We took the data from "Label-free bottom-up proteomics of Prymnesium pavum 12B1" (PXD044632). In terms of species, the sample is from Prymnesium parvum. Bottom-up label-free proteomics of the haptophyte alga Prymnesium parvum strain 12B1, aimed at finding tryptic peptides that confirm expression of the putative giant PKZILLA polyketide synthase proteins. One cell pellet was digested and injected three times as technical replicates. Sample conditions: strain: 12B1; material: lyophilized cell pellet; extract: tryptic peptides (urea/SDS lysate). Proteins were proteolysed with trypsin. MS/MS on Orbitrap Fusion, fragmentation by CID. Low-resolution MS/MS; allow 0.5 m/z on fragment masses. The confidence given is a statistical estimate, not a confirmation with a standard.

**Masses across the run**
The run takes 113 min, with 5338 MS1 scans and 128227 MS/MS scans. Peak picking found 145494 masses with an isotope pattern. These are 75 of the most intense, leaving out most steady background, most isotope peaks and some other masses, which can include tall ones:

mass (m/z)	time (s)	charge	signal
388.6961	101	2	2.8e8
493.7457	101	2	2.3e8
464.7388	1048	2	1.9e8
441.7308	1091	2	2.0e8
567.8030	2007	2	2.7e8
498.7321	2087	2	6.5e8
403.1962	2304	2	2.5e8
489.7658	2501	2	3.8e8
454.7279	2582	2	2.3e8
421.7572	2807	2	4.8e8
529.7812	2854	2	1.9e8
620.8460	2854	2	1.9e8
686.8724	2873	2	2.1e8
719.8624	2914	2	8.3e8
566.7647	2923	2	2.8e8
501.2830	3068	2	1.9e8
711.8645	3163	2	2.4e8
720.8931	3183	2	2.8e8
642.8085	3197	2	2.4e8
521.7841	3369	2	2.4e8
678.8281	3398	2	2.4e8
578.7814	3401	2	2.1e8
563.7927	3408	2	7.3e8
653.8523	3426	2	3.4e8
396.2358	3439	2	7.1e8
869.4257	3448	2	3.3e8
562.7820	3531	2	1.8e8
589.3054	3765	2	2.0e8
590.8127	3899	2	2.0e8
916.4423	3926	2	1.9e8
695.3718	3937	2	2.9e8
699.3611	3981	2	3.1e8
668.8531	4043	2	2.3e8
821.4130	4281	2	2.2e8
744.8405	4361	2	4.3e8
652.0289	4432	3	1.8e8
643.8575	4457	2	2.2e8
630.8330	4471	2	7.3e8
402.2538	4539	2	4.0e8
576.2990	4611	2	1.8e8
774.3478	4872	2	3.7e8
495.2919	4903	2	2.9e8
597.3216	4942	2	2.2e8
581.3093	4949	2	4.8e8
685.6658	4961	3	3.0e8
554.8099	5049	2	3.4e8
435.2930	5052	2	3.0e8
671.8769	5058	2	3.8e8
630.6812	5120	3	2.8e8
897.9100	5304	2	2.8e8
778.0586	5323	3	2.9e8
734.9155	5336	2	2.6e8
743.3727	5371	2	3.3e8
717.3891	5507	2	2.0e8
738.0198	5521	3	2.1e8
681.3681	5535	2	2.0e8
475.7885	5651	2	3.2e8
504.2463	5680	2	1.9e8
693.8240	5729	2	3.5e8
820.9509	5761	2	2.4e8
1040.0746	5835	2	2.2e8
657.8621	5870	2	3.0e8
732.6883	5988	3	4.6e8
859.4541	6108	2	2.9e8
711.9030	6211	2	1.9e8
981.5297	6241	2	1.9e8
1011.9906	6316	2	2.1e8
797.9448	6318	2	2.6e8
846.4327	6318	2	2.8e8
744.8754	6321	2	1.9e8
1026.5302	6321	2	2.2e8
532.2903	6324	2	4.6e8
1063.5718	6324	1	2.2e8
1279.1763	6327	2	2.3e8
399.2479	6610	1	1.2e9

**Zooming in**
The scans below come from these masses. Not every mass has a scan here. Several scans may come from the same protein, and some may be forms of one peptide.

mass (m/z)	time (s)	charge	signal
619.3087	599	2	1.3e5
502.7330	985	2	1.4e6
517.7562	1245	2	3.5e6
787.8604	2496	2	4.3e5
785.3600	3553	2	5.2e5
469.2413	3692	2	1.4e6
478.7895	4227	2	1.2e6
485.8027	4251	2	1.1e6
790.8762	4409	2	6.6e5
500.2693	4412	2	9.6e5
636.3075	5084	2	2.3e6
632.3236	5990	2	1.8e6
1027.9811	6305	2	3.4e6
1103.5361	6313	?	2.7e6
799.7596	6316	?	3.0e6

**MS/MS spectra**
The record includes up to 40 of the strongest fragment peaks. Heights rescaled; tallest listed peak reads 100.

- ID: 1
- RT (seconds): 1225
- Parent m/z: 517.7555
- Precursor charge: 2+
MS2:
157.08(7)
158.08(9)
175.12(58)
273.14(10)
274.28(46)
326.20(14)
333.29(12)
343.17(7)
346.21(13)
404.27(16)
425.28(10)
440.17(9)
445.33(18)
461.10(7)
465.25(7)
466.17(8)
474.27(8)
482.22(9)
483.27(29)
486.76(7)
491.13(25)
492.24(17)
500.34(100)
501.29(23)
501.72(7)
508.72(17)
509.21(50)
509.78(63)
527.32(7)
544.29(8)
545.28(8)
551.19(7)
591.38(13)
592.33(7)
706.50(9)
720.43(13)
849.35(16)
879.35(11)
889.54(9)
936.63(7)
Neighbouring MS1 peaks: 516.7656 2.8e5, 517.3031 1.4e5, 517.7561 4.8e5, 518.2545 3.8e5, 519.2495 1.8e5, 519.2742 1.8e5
Annotated peaks: 175.12 is y1 +R; 333.29 is y3 +SA; 404.27 is y4 +A; 491.13 is y5 +S; 445.33 is b4; 544.29 is b5 +V; 157.08 is y1-H2O; 158.08 is y1-NH3; 474.27 is y5-NH3; 527.32 is b5-NH3; 509.21 is p-H2O²⁺
Matches:
1. VSEEVSASAR, 0.99
Protein: Methyl-accepting transducer domain-containing protein (AB1Y20_023553, A0AB34JGK6)

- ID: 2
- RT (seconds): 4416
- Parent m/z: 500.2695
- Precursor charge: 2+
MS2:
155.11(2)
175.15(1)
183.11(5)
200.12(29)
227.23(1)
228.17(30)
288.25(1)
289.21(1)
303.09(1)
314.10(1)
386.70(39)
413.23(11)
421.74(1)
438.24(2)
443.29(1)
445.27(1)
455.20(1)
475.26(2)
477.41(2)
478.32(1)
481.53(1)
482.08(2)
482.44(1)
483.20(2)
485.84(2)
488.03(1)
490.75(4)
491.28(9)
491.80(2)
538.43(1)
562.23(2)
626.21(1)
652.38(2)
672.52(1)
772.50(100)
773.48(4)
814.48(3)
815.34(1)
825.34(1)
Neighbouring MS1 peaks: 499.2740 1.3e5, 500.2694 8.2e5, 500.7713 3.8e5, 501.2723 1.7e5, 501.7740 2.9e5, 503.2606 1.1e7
Annotated peaks: 475.26 is y3 +WNR; 562.23 is y4 +S; 772.50 is y6 +PI; 386.70 is y6²⁺; 228.17 is b2 +NL; 200.12 is a2; 491.28 is p-H2O²⁺; 773.48 is y6 isotope
Matches:
1. NLPISWNR, 0.99
Protein: UBC core domain-containing protein (AB1Y20_000591, A0AB34K5R4)

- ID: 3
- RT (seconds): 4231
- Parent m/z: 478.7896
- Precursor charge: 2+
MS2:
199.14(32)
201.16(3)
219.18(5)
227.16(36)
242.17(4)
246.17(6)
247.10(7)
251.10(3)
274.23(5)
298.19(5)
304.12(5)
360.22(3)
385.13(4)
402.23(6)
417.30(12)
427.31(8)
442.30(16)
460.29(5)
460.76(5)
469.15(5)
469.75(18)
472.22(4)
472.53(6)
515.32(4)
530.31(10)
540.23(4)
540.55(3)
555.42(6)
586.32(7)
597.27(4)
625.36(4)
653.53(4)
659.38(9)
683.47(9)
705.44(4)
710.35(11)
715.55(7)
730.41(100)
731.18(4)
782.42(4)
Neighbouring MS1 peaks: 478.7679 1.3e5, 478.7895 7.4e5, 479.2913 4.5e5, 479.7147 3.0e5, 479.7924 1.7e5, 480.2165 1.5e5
Annotated peaks: 304.12 is y2 +ER; 417.30 is y3 +I; 530.31 is y4 +I; 659.38 is y5 +E; 730.41 is y6 +A; 227.16 is b2 +LI; 298.19 is b3 +A; 427.31 is b4 +E; 653.53 is b6 +II; 782.42 is b7 +E; 199.14 is a2; 469.75 is p-H2O²⁺
Matches:
1. LIAEIIER, 0.99
Protein: Tetratricopeptide repeat protein 30 (AB1Y20_000279, A0AB34K5E6)

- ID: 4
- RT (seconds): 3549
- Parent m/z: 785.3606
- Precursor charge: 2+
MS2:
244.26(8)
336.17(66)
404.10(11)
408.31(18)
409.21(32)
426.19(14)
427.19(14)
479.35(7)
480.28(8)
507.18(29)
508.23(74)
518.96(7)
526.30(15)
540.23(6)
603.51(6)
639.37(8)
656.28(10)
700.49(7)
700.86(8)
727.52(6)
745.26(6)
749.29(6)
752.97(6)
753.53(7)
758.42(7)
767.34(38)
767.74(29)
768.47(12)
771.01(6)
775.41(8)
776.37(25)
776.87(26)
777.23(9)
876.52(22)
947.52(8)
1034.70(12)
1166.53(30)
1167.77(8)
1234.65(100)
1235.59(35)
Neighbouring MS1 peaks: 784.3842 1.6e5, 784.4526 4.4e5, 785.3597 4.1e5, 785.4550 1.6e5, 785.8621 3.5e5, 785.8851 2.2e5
Annotated peaks: 336.17 is y3 +PGY; 1166.53 is y10; 404.10 is b3 +FKQ; 727.52 is b6 +PPE; 1234.65 is b10; 776.37 is p-H2O²⁺; 1235.59 is b10 isotope
Matches:
1. FKQPPENETYPGY, 0.90
Protein: UBC core domain-containing protein (AB1Y20_000591, A0AB34K5R4)

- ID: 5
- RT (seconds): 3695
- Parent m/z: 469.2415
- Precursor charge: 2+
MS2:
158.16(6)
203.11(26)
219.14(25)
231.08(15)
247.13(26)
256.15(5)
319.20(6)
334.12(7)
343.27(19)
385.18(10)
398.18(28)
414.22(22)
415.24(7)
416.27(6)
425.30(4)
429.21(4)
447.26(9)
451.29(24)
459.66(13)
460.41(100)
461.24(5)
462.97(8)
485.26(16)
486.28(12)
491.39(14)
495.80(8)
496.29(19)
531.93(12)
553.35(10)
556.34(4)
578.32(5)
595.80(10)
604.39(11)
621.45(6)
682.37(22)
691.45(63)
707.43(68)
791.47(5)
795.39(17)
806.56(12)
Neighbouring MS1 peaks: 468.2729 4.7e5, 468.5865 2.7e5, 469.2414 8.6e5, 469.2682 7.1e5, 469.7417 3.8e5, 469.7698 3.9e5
Annotated peaks: 553.35 is y4; 682.37 is y5 +E; 795.39 is y6 +I; 398.18 is y6²⁺; 256.15 is b3 +AAI; 385.18 is b4 +E; 791.47 is b7 +FQM; 460.41 is p-H2O²⁺
Matches:
1. AAIEFQMK, 0.99
Protein: Tetratricopeptide repeat protein 30 (AB1Y20_000279, A0AB34K5E6)

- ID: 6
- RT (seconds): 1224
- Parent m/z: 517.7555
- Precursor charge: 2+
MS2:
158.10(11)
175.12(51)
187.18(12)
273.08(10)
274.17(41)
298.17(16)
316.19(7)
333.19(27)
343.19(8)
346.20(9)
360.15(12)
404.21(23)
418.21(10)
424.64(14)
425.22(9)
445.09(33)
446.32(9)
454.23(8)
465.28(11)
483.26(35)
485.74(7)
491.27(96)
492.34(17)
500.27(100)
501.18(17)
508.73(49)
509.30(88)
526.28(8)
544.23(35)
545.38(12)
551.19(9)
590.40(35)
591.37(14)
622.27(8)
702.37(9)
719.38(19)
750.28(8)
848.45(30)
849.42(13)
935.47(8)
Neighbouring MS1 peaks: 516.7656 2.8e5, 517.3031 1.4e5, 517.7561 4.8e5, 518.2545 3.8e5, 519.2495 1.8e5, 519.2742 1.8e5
The same precursor as scan 1 and at about the same time. Recurring here: scan 1's b4, b5, y1, y3, y4 and y5.
Annotated peaks: 175.12 is y1 +R; 333.19 is y3 +SA; 404.21 is y4 +A; 491.27 is y5 +S; 590.40 is y6 +V; 719.38 is y7 +E; 360.15 is y7²⁺; 848.45 is y8 +E; 424.64 is y8²⁺; 935.47 is y9 +S; 187.18 is b2 +VS; 445.09 is b4 +EE; 544.23 is b5 +V; 702.37 is b7 +SA; 158.10 is y1-NH3; 298.17 is b3-H2O; 526.28 is b5-H2O; 508.73 is p-H2O²⁺; 492.34 is y5 isotope; 545.38 is b5 isotope; 591.37 is y6 isotope; 849.42 is y8 isotope
Matches:
1. VSEEVSASAR, 0.99
Protein: Methyl-accepting transducer domain-containing protein (AB1Y20_023553, A0AB34JGK6)

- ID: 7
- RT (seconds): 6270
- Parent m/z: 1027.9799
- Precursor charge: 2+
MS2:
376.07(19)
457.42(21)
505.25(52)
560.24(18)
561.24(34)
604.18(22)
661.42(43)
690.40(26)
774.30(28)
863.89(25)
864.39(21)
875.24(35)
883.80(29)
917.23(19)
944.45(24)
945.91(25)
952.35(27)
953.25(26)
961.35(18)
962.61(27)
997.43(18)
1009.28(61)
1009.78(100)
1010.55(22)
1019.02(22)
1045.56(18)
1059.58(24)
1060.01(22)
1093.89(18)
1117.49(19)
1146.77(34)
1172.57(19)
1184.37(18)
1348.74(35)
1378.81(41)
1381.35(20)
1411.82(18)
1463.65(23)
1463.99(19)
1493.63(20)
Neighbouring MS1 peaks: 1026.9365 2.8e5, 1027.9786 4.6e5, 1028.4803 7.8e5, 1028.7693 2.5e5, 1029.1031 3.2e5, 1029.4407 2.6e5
Annotated peaks: 505.25 is y5; 604.18 is y6 +V; 661.42 is y7 +G; 774.30 is y8 +L; 944.45 is y10 +GL; 1059.58 is y11 +D; 1146.77 is y12 +S; 1348.74 is y14 +TT; 1463.65 is y15 +D; 1019.02 is p-H2O²⁺
Matches:
1. FGEEEDTTSDGLLGVGMLGK, 0.90
Protein: Nop domain-containing protein (AB1Y20_019106, A0AB34JTI6)

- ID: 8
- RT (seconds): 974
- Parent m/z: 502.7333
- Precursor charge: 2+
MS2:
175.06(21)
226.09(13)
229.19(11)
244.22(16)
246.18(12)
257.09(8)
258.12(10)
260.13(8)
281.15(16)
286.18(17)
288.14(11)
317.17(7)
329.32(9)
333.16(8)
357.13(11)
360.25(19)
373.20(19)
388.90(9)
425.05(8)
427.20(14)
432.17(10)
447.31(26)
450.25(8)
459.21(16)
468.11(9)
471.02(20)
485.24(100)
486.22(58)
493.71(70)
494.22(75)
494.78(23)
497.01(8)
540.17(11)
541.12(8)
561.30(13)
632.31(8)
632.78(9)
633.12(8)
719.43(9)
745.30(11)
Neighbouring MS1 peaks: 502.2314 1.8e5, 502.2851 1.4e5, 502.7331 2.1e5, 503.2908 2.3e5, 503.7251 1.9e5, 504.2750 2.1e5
Annotated peaks: 175.06 is y1 +R; 246.18 is y2 +A; 317.17 is y3 +A; 432.17 is y4 +D; 561.30 is y5 +E; 281.15 is y5²⁺; 632.31 is y6 +A; 719.43 is y7 +S; 360.25 is y7²⁺; 425.05 is y8²⁺ +E; 286.18 is b3 +VGE; 373.20 is b4 +S; 229.19 is y2-NH3; 258.12 is a3; 494.22 is p-H2O²⁺
Matches:
1. VGESAEDAAR, 0.99
Protein: Nudix hydrolase domain-containing protein (AB1Y20_007628, A0AB34IY48)

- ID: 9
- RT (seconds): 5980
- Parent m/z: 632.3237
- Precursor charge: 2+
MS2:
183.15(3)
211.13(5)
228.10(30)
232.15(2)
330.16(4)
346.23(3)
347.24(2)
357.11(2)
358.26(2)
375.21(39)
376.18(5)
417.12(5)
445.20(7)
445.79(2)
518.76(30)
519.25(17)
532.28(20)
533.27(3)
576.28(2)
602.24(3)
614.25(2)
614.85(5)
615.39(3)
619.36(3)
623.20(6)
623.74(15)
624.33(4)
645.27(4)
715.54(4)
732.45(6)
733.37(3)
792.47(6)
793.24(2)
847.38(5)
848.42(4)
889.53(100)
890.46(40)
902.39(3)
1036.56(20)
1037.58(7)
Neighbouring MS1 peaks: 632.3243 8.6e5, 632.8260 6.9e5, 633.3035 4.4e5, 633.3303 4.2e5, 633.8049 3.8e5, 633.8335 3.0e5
Annotated peaks: 232.15 is y2 +GR; 346.23 is y3 +N; 417.12 is y4 +A; 532.28 is y5 +D; 645.27 is y6 +I; 792.47 is y7 +F; 889.53 is y8 +P; 445.20 is y8²⁺; 1036.56 is y9 +F; 518.76 is y9²⁺; 228.10 is b2 +LN; 375.21 is b3 +F; 619.36 is b5 +PF; 732.45 is b6 +I; 847.38 is b7 +D; 211.13 is b2-NH3; 358.26 is b3-NH3; 602.24 is b5-NH3; 715.54 is b6-NH3; 376.18 is b3 isotope; 533.27 is y5 isotope; 733.37 is b6 isotope; 890.46 is y8 isotope; 1037.58 is y9 isotope
Matches:
1. LNFPFIDANGR, 0.99
Protein: UBC core domain-containing protein (AB1Y20_000591, A0AB34K5R4)

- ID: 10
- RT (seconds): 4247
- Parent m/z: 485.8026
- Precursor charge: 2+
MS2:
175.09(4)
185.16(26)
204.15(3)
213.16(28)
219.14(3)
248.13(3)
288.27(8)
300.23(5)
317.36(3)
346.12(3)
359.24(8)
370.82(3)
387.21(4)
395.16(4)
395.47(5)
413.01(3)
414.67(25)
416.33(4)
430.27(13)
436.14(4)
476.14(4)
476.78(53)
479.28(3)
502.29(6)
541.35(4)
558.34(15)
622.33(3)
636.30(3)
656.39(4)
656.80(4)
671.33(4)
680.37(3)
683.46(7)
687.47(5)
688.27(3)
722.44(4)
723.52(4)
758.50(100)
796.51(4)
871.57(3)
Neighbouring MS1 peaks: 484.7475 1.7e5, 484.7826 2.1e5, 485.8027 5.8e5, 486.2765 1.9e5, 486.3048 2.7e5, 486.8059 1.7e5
Annotated peaks: 175.09 is y1 +R; 288.27 is y2 +I; 359.24 is y3 +A; 430.27 is y4 +A; 558.34 is y5 +Q; 671.33 is y6 +L; 758.50 is y7 +S; 871.57 is y8 +L; 213.16 is b2 +VL; 300.23 is b3 +S; 683.46 is b7; 796.51 is b8 +I; 185.16 is a2; 476.78 is p-H2O²⁺
Matches:
1. VLSLQAAIR, 0.99
Protein: Tetratricopeptide repeat protein 30 (AB1Y20_000279, A0AB34K5E6)

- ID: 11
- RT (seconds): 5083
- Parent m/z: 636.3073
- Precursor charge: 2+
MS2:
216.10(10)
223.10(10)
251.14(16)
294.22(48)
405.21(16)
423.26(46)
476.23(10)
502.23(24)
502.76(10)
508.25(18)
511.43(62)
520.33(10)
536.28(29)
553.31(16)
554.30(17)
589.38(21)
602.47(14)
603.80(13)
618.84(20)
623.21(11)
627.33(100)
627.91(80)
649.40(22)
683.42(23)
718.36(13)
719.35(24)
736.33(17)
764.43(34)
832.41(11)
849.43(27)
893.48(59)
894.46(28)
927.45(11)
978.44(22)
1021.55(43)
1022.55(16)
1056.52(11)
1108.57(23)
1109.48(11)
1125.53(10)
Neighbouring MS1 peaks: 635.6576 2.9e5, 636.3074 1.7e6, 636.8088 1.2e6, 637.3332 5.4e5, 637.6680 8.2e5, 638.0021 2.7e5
Annotated peaks: 520.33 is y4; 683.42 is y5 +Y; 927.45 is y7 +MI; 1056.52 is y8 +E; 216.10 is b2 +NT; 476.23 is b4 +EM; 589.38 is b5 +I; 502.23 is y4-H2O; 627.33 is p-H2O²⁺
Matches:
1. NTEMIYTMIR, 0.65
Protein: Tetratricopeptide repeat protein 30 (AB1Y20_000279, A0AB34K5E6), if the peptide is right

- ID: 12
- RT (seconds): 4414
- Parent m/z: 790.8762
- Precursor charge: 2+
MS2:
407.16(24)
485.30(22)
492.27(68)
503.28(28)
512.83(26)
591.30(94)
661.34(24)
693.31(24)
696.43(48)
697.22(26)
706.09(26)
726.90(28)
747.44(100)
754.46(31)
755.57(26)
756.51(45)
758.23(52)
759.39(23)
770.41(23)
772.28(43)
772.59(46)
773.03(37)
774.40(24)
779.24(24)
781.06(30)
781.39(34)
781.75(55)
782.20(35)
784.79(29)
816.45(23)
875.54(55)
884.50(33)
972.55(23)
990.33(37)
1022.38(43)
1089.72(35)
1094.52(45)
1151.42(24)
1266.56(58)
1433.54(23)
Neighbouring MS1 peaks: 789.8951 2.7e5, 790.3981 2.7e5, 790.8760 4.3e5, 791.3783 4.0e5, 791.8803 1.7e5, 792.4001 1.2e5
Annotated peaks: 492.27 is y4; 591.30 is y5 +V; 747.44 is y7 +GV; 875.54 is y8 +Q; 1022.38 is y9 +F; 1151.42 is y10 +E; 1266.56 is y11 +D; 726.90 is y13²⁺ +SV; 706.09 is b7; 990.33 is b10 +QGV; 1089.72 is b11 +V; 816.45 is b8-H2O; 972.55 is b10-H2O; 781.75 is p-H2O²⁺
Matches:
1. GASVDEFQGVVTSER, 0.99
Protein: Methyl-accepting transducer domain-containing protein (AB1Y20_023553, A0AB34JGK6)

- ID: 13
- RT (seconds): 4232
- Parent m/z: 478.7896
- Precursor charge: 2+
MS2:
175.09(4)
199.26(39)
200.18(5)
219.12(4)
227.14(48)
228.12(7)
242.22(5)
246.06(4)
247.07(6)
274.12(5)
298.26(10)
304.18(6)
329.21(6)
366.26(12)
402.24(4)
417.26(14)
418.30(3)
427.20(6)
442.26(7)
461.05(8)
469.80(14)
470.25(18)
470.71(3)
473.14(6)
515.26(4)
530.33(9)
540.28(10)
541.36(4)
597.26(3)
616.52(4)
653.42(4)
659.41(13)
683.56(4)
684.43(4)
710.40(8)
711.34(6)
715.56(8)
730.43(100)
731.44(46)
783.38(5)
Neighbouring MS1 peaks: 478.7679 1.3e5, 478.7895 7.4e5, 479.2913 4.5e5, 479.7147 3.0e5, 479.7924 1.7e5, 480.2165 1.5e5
The same precursor as scan 3 and at about the same time. Recurring here: scan 3's b3, b4, b6, y2, y3, y4, y5 and y6.
Annotated peaks: 175.09 is y1 +R; 304.18 is y2 +E; 417.26 is y3 +I; 530.33 is y4 +I; 659.41 is y5 +E; 730.43 is y6 +A; 227.14 is b2 +LI; 298.26 is b3 +A; 427.20 is b4 +E; 540.28 is b5 +I; 653.42 is b6 +I; 199.26 is a2; 469.80 is p-H2O²⁺; 418.30 is y3 isotope; 541.36 is b5 isotope; 731.44 is y6 isotope
Matches:
1. LIAEIIER, 0.99
Protein: Tetratricopeptide repeat protein 30 (AB1Y20_000279, A0AB34K5E6)

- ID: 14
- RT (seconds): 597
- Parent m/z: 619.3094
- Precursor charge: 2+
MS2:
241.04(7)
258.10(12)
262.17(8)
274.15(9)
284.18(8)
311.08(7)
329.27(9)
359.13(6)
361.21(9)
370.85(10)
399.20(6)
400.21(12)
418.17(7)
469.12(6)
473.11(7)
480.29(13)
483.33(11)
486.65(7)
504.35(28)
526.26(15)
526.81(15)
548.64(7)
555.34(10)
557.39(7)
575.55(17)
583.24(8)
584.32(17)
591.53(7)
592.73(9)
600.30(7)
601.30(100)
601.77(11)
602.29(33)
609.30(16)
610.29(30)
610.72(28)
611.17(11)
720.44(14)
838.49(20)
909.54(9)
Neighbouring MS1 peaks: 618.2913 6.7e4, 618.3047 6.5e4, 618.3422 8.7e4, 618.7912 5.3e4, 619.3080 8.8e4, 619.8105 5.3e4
Annotated peaks: 284.18 is y2 +HK; 609.30 is y5 +PVE; 838.49 is y7 +TQ; 909.54 is y8 +A; 526.26 is y10²⁺ +AA; 258.10 is b3 +ADA; 329.27 is b4 +A; 400.21 is b5 +A; 720.44 is y6-NH3; 311.08 is b4-H2O; 483.33 is b6-H2O; 601.30 is a7; 610.29 is p-H2O²⁺
Matches:
1. ADAAATQPVEHK, 0.99
Protein: Lipase maturation factor (AB1Y20_003591, A0AB34J535)

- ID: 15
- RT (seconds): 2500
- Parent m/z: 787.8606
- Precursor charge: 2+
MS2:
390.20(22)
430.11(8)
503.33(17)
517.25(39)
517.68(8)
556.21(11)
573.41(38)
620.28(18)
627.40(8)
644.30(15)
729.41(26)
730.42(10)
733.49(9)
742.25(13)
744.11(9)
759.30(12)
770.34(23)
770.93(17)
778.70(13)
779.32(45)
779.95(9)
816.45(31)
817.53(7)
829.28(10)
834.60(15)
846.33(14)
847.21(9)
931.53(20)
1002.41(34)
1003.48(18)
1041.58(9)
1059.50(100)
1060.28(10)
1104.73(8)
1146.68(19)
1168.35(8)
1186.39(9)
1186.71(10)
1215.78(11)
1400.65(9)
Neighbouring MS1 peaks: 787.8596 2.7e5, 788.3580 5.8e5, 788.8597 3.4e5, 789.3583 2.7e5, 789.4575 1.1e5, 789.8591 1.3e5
Annotated peaks: 390.20 is y3 +SQR; 503.33 is y4 +L; 729.41 is y6 +PE; 816.45 is y7 +S; 931.53 is y8 +D; 1002.41 is y9 +A; 573.41 is b5; 644.30 is b6 +A; 759.30 is b7 +D; 846.33 is b8 +S; 1400.65 is b13; 556.21 is b5-NH3; 627.40 is b6-NH3; 742.25 is b7-NH3; 829.28 is b8-NH3; 779.32 is p-H2O²⁺; 730.42 is y6 isotope; 817.53 is y7 isotope; 847.21 is b8 isotope; 1003.48 is y9 isotope
Matches:
1. AC[Carbamidomethyl]QNVADSPELSQR, 0.99
Protein: Tetratricopeptide repeat protein 30 (AB1Y20_000279, A0AB34K5E6)

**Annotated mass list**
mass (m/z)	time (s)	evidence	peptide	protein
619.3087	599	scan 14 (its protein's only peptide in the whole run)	ADAAATQPVEHK	Lipase maturation factor (A0AB34J535) (rests on one peptide)
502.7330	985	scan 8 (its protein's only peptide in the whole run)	VGESAEDAAR	Nudix hydrolase domain-containing protein (A0AB34IY48) (rests on one peptide)
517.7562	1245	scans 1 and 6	VSEEVSASAR	Methyl-accepting transducer domain-containing protein (A0AB34JGK6)
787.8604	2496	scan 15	AC[Carbamidomethyl]QNVADSPELSQR	Tetratricopeptide repeat protein 30 (A0AB34K5E6)
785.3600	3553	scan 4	FKQPPENETYPGY	UBC core domain-containing protein (A0AB34K5R4)
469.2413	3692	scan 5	AAIEFQMK	Tetratricopeptide repeat protein 30 (A0AB34K5E6)
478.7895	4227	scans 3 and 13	LIAEIIER	Tetratricopeptide repeat protein 30 (A0AB34K5E6)
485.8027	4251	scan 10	VLSLQAAIR	Tetratricopeptide repeat protein 30 (A0AB34K5E6)
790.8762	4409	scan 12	GASVDEFQGVVTSER	Methyl-accepting transducer domain-containing protein (A0AB34JGK6)
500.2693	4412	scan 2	NLPISWNR	UBC core domain-containing protein (A0AB34K5R4)
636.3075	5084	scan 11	NTEMIYTMIR (uncertain)	Tetratricopeptide repeat protein 30 (A0AB34K5E6), if the peptide is right
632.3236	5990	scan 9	LNFPFIDANGR	UBC core domain-containing protein (A0AB34K5R4)
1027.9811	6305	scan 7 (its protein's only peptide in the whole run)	FGEEEDTTSDGLLGVGMLGK	Nop domain-containing protein (A0AB34JTI6) (rests on one peptide)
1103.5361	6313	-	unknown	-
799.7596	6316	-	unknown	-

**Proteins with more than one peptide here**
- Scans 1, 6 and 12: 2 peptides of Methyl-accepting transducer domain-containing protein (AB1Y20_023553, A0AB34JGK6). These scans cover residues 293-307 and 1074-1083 of its 1163 residues.
- Scans 2, 4 and 9: 3 peptides of UBC core domain-containing protein (AB1Y20_000591, A0AB34K5R4). These scans cover residues 88-98, 101-108 and 131-143 of its 143 residues.
- Scans 3, 5, 10, 13 and 15: 4 peptides of Tetratricopeptide repeat protein 30 (AB1Y20_000279, A0AB34K5E6). These scans cover residues 131-153, 238-245 and 286-293 of its 688 residues. Scan 11 may belong here too.